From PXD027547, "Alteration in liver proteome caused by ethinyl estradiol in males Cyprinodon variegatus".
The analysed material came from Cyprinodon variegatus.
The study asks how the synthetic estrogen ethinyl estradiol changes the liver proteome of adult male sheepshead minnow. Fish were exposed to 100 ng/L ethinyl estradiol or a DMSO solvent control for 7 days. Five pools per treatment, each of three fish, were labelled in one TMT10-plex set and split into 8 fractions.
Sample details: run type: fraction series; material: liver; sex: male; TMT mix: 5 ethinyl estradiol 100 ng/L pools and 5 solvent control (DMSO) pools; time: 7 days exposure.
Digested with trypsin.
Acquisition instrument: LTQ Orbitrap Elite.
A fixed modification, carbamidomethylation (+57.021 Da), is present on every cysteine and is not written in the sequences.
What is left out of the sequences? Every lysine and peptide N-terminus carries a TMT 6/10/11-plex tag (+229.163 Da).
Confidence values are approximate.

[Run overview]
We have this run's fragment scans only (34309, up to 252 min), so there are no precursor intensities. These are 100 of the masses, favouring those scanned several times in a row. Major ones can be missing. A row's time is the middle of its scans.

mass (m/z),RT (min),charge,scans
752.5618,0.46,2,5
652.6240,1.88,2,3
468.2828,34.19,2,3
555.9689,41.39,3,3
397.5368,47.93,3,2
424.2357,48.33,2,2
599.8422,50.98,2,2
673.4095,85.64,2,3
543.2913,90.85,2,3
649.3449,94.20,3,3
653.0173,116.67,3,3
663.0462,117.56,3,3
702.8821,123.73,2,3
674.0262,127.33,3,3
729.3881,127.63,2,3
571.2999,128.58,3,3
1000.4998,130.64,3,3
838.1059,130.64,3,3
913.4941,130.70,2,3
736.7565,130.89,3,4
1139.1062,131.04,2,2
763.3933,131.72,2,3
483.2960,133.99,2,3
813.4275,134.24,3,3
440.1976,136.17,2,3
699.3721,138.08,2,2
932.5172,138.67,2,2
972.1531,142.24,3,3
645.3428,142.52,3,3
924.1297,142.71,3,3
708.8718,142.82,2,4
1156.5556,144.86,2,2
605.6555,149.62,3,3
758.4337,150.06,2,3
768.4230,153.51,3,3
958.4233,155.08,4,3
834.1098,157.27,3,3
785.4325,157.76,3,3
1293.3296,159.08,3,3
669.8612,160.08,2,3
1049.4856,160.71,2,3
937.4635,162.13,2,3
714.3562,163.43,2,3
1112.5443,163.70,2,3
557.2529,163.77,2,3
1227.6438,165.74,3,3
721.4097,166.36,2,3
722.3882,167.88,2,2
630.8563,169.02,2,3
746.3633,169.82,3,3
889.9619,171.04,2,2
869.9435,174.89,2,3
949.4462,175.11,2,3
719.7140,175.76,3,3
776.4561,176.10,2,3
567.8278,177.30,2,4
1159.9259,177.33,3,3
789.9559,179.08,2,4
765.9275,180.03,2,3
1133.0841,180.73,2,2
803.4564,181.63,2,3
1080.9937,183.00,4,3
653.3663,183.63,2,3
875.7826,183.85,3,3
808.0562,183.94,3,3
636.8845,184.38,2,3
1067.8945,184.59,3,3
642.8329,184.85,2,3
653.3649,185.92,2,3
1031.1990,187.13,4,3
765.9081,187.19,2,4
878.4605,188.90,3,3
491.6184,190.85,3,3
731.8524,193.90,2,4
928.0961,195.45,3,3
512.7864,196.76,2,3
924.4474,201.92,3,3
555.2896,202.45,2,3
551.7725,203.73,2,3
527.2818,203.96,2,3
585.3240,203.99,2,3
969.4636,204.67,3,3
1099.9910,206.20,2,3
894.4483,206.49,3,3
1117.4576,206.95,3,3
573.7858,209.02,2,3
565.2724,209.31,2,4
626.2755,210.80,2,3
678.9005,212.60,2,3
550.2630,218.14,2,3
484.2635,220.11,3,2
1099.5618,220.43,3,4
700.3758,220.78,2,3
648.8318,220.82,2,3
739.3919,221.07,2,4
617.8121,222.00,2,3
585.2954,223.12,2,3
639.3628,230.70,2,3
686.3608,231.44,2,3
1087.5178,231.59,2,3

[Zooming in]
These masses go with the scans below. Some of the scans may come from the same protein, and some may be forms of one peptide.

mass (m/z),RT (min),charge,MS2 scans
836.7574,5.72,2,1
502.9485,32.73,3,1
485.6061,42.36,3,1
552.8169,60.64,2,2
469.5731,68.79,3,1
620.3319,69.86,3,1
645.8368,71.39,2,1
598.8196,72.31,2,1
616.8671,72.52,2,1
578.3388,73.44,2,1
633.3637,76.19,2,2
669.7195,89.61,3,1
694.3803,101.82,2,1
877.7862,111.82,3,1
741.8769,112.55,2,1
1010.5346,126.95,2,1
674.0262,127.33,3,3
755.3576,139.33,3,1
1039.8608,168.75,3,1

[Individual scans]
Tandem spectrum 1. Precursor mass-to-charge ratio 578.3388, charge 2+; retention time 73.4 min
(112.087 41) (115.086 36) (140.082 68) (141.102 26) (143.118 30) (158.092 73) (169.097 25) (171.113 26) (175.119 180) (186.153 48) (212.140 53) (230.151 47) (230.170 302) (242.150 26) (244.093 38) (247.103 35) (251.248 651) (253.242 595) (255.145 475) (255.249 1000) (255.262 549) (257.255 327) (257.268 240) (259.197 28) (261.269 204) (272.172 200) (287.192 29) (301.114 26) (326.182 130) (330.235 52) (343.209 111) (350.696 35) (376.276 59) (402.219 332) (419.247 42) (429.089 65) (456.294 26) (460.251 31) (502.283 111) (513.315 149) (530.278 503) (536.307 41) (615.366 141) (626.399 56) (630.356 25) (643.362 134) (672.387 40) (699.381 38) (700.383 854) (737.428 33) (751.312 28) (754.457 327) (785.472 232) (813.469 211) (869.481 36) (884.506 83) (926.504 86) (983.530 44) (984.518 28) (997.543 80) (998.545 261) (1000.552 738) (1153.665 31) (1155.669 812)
Fragment assignments:
immonium R-17	112.087
y1-17	158.092
y1	175.119
cleaved tag	230.170
int GIA	242.150
y2-17	255.145
a1	259.197
y2	272.172
b1	287.192
y3-17	326.182
y3	343.209
b2	402.219
y4	456.294
a3	502.283
y5	513.315
b3	530.278
a4	615.366
y6	626.399
b4	643.362
a5	672.387
b5	700.383
y7-17	737.428
y7	754.457
a6	785.472
b6	813.469
y8	869.481
b7	884.506
precursor	1155.669
Best hit: GDQIGIAPR
Estimated probability: 0.99

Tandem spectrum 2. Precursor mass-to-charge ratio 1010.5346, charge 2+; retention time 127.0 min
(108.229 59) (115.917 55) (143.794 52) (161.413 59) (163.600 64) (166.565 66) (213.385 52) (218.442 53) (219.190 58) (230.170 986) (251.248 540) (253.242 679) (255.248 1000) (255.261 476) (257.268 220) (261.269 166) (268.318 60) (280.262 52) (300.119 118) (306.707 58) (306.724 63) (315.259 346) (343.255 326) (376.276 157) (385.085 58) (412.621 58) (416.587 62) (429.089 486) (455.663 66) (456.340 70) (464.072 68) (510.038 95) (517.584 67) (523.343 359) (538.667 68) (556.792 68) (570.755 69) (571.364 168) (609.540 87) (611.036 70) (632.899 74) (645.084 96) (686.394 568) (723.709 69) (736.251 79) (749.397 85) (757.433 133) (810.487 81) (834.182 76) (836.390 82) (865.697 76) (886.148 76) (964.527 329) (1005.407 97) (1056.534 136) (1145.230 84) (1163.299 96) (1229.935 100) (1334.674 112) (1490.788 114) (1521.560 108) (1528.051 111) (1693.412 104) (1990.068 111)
Fragment assignments:
cleaved tag	230.170
int PSD	300.119
a1	315.259
b1	343.255
y1	376.276
b2	456.340
y2	523.343
b3	571.364
b4	686.394
y4-17	749.397
b5	757.433
y6	964.527
b8	1056.534
y10	1334.674
Best hit: IIDDAPSDPTQDFK
Estimated probability: 0.99

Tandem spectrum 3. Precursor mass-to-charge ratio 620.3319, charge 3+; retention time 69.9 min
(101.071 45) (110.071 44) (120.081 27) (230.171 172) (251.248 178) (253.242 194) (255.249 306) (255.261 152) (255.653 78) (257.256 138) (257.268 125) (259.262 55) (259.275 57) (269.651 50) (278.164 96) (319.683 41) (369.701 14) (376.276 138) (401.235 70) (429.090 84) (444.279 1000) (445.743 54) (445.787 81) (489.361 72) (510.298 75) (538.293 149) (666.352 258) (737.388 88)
Fragment assignments:
immonium Q	101.071
immonium H	110.071
immonium F	120.081
cleaved tag	230.171
b3^2	269.651
y1	376.276
b2	401.235
y2	489.361
a3	510.298
b3	538.293
b4	666.352
b5	737.388
Best hit: NGHQAFNEDQLK
Estimated probability: 0.99

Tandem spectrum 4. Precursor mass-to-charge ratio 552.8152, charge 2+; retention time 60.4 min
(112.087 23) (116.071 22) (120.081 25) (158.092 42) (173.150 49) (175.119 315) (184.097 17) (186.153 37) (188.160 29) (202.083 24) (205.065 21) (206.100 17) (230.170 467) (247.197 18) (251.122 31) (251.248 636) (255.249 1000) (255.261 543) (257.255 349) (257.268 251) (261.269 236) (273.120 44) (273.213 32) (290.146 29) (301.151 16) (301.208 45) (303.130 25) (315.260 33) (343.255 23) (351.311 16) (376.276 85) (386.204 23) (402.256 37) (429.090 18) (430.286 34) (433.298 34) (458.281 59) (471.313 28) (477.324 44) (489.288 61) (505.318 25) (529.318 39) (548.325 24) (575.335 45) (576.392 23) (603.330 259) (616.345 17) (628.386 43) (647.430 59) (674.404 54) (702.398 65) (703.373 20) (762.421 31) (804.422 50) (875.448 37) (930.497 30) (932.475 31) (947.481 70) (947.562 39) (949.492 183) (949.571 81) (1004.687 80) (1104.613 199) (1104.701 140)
Fragment assignments:
immonium R-17	112.087
y1-17	158.092
y1	175.119
cleaved tag	230.170
y2-17	273.120
a1	273.213
y2	290.146
b1	301.208
y3-17	386.204
b2	402.256
b3	489.288
a4	575.335
b4	603.330
y5	616.345
a5	674.404
b5	702.398
y6	703.373
y7	804.422
Best hit: ATSNVLDR
Estimated probability: 0.99

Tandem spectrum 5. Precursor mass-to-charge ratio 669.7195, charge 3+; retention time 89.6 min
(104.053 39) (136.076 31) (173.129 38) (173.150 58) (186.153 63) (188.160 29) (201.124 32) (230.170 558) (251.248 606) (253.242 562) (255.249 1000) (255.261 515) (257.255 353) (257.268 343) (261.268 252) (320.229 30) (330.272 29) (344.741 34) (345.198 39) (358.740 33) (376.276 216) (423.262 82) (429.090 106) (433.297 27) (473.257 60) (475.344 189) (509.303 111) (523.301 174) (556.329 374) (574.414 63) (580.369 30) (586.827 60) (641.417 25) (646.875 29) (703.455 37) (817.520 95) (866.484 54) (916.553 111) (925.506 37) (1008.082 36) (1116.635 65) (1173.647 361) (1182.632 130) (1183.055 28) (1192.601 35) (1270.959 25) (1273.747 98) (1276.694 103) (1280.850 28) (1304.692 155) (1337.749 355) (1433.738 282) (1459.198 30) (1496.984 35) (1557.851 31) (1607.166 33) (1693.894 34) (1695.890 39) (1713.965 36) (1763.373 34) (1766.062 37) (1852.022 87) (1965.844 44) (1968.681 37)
Fragment assignments:
immonium M	104.053
cleaved tag	230.170
b2^2	358.740
y1	376.276
b3^2	423.262
y2	475.344
b5^2	523.301
y3	574.414
y4	703.455
a3	817.520
b4	916.553
b6	1116.635
b7	1173.647
a8	1276.694
b8	1304.692
b9	1433.738
Best hit: KEEAEAGMEVVK
Estimated probability: 0.99

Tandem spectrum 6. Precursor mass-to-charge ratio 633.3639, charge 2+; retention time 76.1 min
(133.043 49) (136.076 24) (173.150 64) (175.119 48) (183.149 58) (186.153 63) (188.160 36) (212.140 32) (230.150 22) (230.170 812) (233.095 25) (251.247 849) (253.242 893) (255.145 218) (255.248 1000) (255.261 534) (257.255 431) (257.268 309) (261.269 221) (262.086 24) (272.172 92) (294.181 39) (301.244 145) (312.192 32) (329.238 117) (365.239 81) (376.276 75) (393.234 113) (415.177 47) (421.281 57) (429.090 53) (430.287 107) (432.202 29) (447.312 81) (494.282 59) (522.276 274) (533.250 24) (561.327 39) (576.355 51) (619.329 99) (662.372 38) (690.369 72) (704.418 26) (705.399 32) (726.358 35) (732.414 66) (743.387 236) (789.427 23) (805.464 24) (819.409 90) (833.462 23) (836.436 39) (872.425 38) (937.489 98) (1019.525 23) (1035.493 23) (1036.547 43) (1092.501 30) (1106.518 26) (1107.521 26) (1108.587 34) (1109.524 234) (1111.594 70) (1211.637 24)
Fragment assignments:
cleaved tag	230.170
a1	301.244
b1	329.238
y1	376.276
b2	430.287
y2	447.312
b3	561.327
y3	576.355
a4	662.372
b4	690.369
y4	705.399
b5	819.409
y5	836.436
y6	937.489
Best hit: VTMEEAK
Estimated probability: 0.90

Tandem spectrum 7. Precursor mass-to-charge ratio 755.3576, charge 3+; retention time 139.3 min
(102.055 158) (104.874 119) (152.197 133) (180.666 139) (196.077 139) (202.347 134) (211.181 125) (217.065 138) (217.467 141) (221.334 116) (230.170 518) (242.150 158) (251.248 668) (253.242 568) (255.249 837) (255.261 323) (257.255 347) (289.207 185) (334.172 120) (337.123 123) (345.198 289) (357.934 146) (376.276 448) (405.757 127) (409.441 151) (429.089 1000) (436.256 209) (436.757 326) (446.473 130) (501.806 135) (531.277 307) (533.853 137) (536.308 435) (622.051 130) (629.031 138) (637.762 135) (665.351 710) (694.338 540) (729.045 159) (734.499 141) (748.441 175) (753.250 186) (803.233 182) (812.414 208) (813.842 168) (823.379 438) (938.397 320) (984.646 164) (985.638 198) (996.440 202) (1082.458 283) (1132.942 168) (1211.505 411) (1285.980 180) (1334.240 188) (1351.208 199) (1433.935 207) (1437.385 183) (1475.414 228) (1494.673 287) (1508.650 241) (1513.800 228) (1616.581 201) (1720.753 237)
Fragment assignments:
immonium E	102.055
cleaved tag	230.170
b1	345.198
y1	376.276
b2	531.277
y2	536.308
y3	665.351
b3	694.338
y4	812.414
b4	823.379
b5	938.397
b7	1082.458
b8	1211.505
Best hit: DWYEN(+0.98)GSEIQFECK
Estimated probability: 0.98

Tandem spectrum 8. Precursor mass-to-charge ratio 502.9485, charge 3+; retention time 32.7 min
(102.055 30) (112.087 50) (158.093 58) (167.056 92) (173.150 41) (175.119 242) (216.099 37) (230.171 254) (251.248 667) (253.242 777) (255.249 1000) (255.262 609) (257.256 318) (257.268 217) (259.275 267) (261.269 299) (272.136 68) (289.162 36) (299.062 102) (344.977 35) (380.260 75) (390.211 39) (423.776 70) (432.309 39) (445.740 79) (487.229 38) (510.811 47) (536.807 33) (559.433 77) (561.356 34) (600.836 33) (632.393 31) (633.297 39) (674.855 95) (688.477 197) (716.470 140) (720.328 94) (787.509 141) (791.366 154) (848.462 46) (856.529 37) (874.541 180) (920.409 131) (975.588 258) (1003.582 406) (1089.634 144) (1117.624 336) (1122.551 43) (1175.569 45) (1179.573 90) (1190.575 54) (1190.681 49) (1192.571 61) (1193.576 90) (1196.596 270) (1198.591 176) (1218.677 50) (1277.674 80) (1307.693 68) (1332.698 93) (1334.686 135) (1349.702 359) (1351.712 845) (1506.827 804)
Fragment assignments:
immonium E	102.055
immonium R-17	112.087
y1-17	158.093
y1	175.119
cleaved tag	230.171
y2-17	272.136
y2	289.162
y3	390.211
y4-17	487.229
a1	559.433
b7-18^2	600.836
y5	633.297
a2	688.477
b2	716.470
y6	720.328
b3	787.509
y7	791.366
b4-18	856.529
b4	874.541
y8	920.409
a5	975.588
b5	1003.582
a6	1089.634
b6	1117.624
a7	1190.681
b7	1218.677
precursor	1506.827
Best hit: KEASENTNR
Estimated probability: 0.99

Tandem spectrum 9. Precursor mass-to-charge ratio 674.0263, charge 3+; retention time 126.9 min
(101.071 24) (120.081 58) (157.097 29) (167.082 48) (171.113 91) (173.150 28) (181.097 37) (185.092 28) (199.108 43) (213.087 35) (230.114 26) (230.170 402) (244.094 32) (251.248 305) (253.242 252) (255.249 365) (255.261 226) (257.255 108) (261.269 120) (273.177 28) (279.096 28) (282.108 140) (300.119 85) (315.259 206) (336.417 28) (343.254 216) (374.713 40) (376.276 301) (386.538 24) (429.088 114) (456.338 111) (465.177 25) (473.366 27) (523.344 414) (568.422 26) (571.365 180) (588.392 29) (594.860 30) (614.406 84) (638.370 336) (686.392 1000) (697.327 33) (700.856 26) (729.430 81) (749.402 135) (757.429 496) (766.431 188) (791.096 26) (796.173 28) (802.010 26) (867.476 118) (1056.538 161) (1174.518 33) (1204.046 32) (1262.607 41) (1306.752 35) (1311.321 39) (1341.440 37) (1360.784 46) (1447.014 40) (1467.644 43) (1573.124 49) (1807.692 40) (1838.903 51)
Same neutral mass as scan 2, in a different charge state and at about the same time. The peaks in common include scan 2's b1, b2, b3, b4, b5, b8, y1 and y2.
Fragment assignments:
immonium Q	101.071
immonium F	120.081
int PS-28	157.097
int PS-18	167.082
int PT-28	171.113
int PT-18	181.097
int PS	185.092
int PT	199.108
int DP	213.087
int TQ	230.114
cleaved tag	230.170
int QD	244.094
int PSD-18	282.108
int PSD	300.119
a1	315.259
b1	343.254
y4-18^2	374.713
y1	376.276
b2	456.338
y2	523.344
b3	571.365
y3	638.370
b4	686.392
a5	729.430
y4-17	749.402
b5	757.429
y4	766.431
y5	867.476
b8	1056.538
Best hit: IIDDAPSDPTQDFK
Estimated probability: 0.99

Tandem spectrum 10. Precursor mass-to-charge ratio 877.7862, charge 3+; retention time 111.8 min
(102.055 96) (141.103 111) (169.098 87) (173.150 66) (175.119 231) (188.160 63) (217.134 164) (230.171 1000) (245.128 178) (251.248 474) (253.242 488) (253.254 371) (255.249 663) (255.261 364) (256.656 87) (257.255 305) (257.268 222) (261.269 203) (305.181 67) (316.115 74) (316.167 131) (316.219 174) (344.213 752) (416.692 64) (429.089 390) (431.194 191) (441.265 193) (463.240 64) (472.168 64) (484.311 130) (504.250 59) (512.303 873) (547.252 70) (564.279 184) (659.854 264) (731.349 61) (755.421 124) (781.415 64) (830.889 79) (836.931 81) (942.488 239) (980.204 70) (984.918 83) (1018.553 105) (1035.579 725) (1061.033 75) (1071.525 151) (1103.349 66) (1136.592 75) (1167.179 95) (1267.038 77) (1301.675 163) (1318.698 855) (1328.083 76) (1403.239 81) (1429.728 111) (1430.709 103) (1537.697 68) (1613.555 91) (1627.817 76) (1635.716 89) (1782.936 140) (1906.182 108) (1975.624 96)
Fragment assignments:
immonium E	102.055
int PA-28	141.103
int PA	169.098
y1	175.119
int PF-28	217.134
cleaved tag	230.171
int PF	245.128
int ADE	316.115
int APF	316.167
a1	316.219
b1	344.213
int PFAD	431.194
b2	441.265
a3	484.311
b3	512.303
y4-17	547.252
y4	564.279
y9^2	659.854
int PADNK	755.421
b7	942.488
y6-17	1018.553
y6	1035.579
b8	1071.525
y9-17	1301.675
y9	1318.698
y10-18	1429.728
y10-17	1430.709
Best hit: NPAPFADELEPADNKPYER
Estimated probability: 0.99

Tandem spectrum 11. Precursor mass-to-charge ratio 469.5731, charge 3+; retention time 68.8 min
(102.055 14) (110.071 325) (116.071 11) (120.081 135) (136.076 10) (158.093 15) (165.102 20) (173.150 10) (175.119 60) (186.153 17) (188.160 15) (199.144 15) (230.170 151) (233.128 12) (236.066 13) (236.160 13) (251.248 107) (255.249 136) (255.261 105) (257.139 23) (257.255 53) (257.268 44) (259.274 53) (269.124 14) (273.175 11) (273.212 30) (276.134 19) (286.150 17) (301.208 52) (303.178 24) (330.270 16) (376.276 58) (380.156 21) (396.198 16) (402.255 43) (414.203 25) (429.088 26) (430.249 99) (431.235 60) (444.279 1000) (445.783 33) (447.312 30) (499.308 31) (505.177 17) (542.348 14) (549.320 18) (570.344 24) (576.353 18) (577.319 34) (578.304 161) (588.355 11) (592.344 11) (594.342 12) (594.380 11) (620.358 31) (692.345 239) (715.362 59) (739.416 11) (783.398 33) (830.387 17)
Fragment assignments:
immonium E	102.055
immonium H	110.071
immonium F	120.081
y1-17	158.093
y1	175.119
cleaved tag	230.170
a1	273.212
y2-17	286.150
b1	301.208
y2	303.178
a2	402.255
b2	430.249
y3	431.235
a3	549.320
b3	577.319
y4	578.304
b4	692.345
y5	715.362
y6	830.387
Best hit: AEFDHFQQR
Estimated probability: 0.99

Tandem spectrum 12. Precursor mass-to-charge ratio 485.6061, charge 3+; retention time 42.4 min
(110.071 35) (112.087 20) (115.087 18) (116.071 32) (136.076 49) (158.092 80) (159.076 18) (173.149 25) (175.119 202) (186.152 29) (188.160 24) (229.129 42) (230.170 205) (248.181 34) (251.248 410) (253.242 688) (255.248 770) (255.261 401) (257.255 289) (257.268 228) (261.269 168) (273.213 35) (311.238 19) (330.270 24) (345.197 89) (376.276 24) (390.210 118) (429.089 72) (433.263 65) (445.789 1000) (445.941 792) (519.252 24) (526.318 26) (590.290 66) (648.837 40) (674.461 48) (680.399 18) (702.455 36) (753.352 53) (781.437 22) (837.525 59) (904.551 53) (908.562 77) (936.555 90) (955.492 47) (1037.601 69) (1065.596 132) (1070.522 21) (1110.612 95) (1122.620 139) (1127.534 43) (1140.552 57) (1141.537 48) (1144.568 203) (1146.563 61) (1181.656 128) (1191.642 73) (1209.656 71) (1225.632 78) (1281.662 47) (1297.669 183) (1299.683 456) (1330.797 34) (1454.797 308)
Fragment assignments:
immonium R-17	112.087
immonium Y	136.076
y1-17	158.092
y1	175.119
y2-17	229.129
cleaved tag	230.170
b1	345.197
y4	390.210
b3^2	433.263
y5	519.252
y6	590.290
a2	674.461
b2	702.455
y7	753.352
a3	837.525
a4	908.562
b4	936.555
a5	1037.601
b5	1065.596
y8	1110.612
b6	1122.620
a7	1181.656
b7-18	1191.642
b7	1209.656
precursor	1454.797
Best hit: DKYAEGSAR
Estimated probability: 0.99

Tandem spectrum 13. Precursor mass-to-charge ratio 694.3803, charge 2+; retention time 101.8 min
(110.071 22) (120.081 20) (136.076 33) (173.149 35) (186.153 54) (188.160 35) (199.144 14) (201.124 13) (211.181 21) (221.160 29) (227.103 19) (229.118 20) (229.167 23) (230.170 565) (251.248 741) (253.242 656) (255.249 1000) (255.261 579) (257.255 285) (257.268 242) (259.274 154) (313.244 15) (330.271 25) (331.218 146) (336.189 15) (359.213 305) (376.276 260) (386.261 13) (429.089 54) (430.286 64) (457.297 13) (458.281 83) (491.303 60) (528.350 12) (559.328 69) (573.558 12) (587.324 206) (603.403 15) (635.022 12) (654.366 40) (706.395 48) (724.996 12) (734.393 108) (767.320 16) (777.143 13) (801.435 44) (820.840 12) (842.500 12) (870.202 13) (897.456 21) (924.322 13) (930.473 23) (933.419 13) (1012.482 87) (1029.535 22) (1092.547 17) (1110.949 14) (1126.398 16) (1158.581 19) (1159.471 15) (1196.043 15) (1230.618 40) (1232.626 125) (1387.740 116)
Fragment assignments:
immonium F	120.081
immonium Y	136.076
cleaved tag	230.170
a1	331.218
b1	359.213
y1	376.276
a2	430.286
b2	458.281
y2	491.303
a3	559.328
b3	587.324
y3	654.366
a4	706.395
b4	734.393
y4	801.435
b5	897.456
y5	930.473
b6	1012.482
Best hit: EVEFYDK
Estimated probability: 0.99

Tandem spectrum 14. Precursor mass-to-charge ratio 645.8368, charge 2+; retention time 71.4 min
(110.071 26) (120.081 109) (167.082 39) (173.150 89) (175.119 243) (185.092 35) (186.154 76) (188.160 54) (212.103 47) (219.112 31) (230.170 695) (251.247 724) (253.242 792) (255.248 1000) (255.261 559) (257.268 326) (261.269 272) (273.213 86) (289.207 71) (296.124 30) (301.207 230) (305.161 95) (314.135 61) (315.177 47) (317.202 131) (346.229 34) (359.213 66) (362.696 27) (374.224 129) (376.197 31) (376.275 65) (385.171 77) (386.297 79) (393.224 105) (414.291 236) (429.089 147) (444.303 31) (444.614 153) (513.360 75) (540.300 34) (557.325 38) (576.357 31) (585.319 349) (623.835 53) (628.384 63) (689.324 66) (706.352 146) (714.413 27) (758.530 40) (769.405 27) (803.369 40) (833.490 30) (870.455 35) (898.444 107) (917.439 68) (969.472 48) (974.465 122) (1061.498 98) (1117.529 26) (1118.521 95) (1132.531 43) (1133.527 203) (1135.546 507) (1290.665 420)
Fragment assignments:
immonium F	120.081
y1	175.119
cleaved tag	230.170
a1	289.207
y2-17	305.161
b1	317.202
a2	346.229
b2	374.224
y3-17	376.197
y3	393.224
a4	557.325
b4	585.319
y6-17	689.324
y6	706.352
b6	769.405
y7-17	803.369
a7	870.455
b7	898.444
y8	917.439
y9	974.465
precursor	1290.665
Best hit: SGPNPSEAFR
Estimated probability: 0.99

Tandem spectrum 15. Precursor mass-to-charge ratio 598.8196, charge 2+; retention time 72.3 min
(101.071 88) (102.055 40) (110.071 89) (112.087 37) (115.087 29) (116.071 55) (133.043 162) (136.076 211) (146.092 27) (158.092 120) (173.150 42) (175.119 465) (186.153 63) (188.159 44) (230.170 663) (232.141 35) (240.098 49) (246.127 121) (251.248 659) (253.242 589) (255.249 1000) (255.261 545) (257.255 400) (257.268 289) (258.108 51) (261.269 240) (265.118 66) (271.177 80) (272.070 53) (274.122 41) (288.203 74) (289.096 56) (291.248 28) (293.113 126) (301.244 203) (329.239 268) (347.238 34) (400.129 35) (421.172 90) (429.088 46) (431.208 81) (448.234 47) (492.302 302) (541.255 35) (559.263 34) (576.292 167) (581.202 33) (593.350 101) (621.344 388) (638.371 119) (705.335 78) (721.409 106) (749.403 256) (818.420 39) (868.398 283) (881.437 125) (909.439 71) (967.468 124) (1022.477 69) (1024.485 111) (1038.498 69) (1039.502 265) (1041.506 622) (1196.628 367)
Fragment assignments:
immonium Q	101.071
immonium E	102.055
immonium R-17	112.087
immonium C(cam)	133.043
immonium Y	136.076
y1-17	158.092
y1	175.119
cleaved tag	230.170
y2-17	271.177
y2	288.203
a1	301.244
b1	329.239
int YEQ	421.172
y3-17	431.208
y3	448.234
b2	492.302
y4-17	559.263
y4	576.292
int YEQC	581.202
a3	593.350
b3	621.344
y5	705.335
a4	721.409
b4	749.403
y6	868.398
a5	881.437
b5	909.439
precursor	1196.628
Best hit: VYEQCLR
Estimated probability: 0.99

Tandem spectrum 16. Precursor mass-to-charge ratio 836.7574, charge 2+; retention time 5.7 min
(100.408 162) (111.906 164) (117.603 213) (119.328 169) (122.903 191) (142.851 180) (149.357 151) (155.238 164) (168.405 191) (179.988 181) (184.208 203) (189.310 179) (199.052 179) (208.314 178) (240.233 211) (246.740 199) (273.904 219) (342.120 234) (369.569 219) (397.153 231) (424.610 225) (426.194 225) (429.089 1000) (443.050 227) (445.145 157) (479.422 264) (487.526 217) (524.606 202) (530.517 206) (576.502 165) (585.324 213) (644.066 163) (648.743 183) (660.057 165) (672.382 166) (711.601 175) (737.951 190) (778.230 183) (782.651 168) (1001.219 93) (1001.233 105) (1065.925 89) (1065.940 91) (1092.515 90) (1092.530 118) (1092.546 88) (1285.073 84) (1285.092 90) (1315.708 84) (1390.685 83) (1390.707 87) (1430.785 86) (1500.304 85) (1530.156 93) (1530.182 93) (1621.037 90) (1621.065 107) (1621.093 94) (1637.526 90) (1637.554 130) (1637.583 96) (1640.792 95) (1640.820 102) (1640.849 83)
Fragment assignments: no ion series assigned
Best hit: unknown

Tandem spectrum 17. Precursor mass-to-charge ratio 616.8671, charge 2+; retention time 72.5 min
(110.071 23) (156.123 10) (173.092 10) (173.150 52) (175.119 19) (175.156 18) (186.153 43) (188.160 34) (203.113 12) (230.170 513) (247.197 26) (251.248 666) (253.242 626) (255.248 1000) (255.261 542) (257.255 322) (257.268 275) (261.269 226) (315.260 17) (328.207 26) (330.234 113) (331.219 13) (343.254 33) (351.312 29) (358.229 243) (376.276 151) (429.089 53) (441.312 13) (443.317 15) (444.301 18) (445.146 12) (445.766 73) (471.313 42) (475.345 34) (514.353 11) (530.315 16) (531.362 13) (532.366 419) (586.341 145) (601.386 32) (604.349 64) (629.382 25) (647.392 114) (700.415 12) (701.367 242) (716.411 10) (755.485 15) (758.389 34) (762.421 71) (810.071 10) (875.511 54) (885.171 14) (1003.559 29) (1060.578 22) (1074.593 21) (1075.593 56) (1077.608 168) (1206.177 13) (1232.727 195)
Fragment assignments:
cleaved tag	230.170
a1	330.234
b1	358.229
y1	376.276
a2	443.317
b2	471.313
y2	475.345
y3-18	514.353
y3	532.366
b3	586.341
y4-18	629.382
y4	647.392
b4	701.367
b5	758.389
y5	762.421
y6	875.511
precursor	1232.727
Best hit: QLDN(+0.98)GVK
Estimated probability: 0.99

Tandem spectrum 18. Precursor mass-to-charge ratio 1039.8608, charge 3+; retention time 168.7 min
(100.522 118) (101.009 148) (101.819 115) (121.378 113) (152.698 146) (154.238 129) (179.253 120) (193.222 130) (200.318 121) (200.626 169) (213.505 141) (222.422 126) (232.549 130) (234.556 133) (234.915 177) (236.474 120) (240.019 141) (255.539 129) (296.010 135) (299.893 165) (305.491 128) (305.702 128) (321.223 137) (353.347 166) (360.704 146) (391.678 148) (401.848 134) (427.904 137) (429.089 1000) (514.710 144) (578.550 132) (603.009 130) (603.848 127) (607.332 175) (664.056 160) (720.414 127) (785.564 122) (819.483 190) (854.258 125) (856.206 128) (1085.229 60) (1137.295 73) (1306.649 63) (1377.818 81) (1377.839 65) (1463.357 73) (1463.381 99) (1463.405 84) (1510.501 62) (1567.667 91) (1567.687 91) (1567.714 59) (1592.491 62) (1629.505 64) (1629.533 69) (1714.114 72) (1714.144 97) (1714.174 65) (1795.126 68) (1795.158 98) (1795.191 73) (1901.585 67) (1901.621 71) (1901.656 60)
Fragment assignments:
b3	607.332
b4	720.414
b5	819.483
Best hit: VDYIVQLPVPMDQATNTEELQEAER
Estimated probability: 0.60

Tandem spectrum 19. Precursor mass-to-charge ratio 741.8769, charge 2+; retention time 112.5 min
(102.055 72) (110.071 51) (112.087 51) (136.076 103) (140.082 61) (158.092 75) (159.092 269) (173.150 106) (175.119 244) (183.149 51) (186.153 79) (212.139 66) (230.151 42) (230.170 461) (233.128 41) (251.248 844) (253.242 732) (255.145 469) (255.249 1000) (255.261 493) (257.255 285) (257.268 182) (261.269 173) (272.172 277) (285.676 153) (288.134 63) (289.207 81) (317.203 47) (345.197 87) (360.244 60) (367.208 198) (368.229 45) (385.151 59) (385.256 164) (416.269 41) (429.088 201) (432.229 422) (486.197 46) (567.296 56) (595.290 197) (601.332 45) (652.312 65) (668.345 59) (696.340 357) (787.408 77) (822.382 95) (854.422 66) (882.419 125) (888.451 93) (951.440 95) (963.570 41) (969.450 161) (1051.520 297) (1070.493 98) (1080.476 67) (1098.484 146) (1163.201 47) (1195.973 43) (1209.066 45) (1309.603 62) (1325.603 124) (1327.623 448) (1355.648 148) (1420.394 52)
Fragment assignments:
immonium E	102.055
immonium R-17	112.087
immonium Y	136.076
y1-17	158.092
immonium W	159.092
y1	175.119
cleaved tag	230.170
y2-17	255.145
y2	272.172
a1	289.207
b1	317.203
y3-17	368.229
y3	385.256
b2	432.229
a3	567.296
b3	595.290
y5	601.332
a4	668.345
b4	696.340
y6	787.408
a5	854.422
b5	882.419
y7	888.451
b6-18	951.440
b6	969.450
y8	1051.520
a7	1070.493
b7-18	1080.476
b7	1098.484
Best hit: SDYTWSELPR
Estimated probability: 0.99

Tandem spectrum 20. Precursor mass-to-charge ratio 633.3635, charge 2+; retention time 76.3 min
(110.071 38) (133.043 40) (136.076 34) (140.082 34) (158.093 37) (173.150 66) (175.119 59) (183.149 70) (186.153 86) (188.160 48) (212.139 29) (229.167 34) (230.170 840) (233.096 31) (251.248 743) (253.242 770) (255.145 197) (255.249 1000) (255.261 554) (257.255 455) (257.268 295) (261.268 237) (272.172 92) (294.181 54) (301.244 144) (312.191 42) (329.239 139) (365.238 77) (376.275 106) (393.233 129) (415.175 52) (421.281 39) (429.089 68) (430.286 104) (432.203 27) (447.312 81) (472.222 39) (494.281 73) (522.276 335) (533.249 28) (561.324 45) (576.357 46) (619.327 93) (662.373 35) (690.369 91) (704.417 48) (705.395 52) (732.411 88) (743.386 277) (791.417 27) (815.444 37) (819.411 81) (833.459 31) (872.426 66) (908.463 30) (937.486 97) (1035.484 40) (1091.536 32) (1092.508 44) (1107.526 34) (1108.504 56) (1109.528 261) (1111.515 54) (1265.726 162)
Same precursor as scan 6 and at about the same time. The peaks in common include that scan's b3, b4, b5, y1, y2, y3, y4 and y6.
Fragment assignments:
cleaved tag	230.170
a1	301.244
b1	329.239
y1	376.275
b2	430.286
y2	447.312
b3	561.324
y3	576.357
a4	662.373
b4	690.369
y4	705.395
a5	791.417
b5	819.411
y6	937.486
Best hit: VTMEEAK
Estimated probability: 0.90

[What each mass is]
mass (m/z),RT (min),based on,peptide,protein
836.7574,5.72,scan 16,unassigned,-
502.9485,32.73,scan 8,KEASENTNR,Nuclear protein 1b (A0A3Q2D0X7)
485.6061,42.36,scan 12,DKYAEGSAR,Nuclear protein 1b (A0A3Q2D0X7)
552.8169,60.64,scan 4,ATSNVLDR,Ubiquitin carboxyl-terminal hydrolase (A0A3Q2EJ61)
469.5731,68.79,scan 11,AEFDHFQQR,Phosphoribosylformylglycinamidine synthase (A0A3Q2CY86)
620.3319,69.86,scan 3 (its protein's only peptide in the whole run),NGHQAFNEDQLK,"Late endosomal/lysosomal adaptor, MAPK and MTOR activator 2 (A0A3Q2DCZ9) (rests on one peptide)"
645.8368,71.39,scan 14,SGPNPSEAFR,Ubiquitin carboxyl-terminal hydrolase (A0A3Q2EJ61)
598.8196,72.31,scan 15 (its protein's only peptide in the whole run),VYEQCLR,Low molecular weight phosphotyrosine protein phosphatase (A0A3Q2EGH1) (rests on one peptide)
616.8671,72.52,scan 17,QLDN(+0.98)GVK,Ubiquitin carboxyl-terminal hydrolase (A0A3Q2EJ61)
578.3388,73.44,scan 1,GDQIGIAPR,Ubiquitin carboxyl-terminal hydrolase (A0A3Q2EJ61)
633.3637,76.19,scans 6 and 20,VTMEEAK,choline-phosphate cytidylyltransferase (A0A3Q2EFL9)
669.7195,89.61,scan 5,KEEAEAGMEVVK,Phosphoribosylformylglycinamidine synthase (A0A3Q2CY86)
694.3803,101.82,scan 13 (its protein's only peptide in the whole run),EVEFYDK,"Zinc finger, FYVE domain containing 21 (A0A3Q2D9J5) (rests on one peptide)"
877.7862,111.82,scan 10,NPAPFADELEPADNKPYER,choline-phosphate cytidylyltransferase (A0A3Q2EFL9)
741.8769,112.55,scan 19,SDYTWSELPR,Sushi domain-containing protein (A0A3Q2FN06)
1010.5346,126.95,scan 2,IIDDAPSDPTQDFK,Ubiquitin carboxyl-terminal hydrolase (A0A3Q2EJ61)
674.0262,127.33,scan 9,IIDDAPSDPTQDFK,Ubiquitin carboxyl-terminal hydrolase (A0A3Q2EJ61)
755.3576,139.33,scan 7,DWYEN(+0.98)GSEIQFECK,Sushi domain-containing protein (A0A3Q2FN06)
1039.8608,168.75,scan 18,VDYIVQLPVPMDQATNTEELQEAER (uncertain),"Ubiquitin carboxyl-terminal hydrolase (A0A3Q2EJ61), if the peptide is right"

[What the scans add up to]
- Scans 1, 2, 4, 9, 14 and 17: 5 peptides of Ubiquitin carboxyl-terminal hydrolase (A0A3Q2EJ61). These scans cover residues 183-189, 359-372, 405-413, 451-460 and 719-726 of its 829 residues. Scan 18 may belong here too.
- Scans 5 and 11: 2 peptides of Phosphoribosylformylglycinamidine synthase (A0A3Q2CY86). These scans cover residues 438-449 and 1132-1140 of its 1318 residues.
- Scans 6, 10 and 20: 2 peptides of choline-phosphate cytidylyltransferase (A0A3Q2EFL9). These scans cover residues 42-67 of its 372 residues.
- Scans 7 and 19: 2 peptides of Sushi domain-containing protein (A0A3Q2FN06). These scans cover residues 97-110 and 243-252 of its 329 residues.
- Scans 8 and 12: 2 peptides of Nuclear protein 1b (A0A3Q2D0X7). These scans cover residues 29-37 and 43-51 of its 74 residues.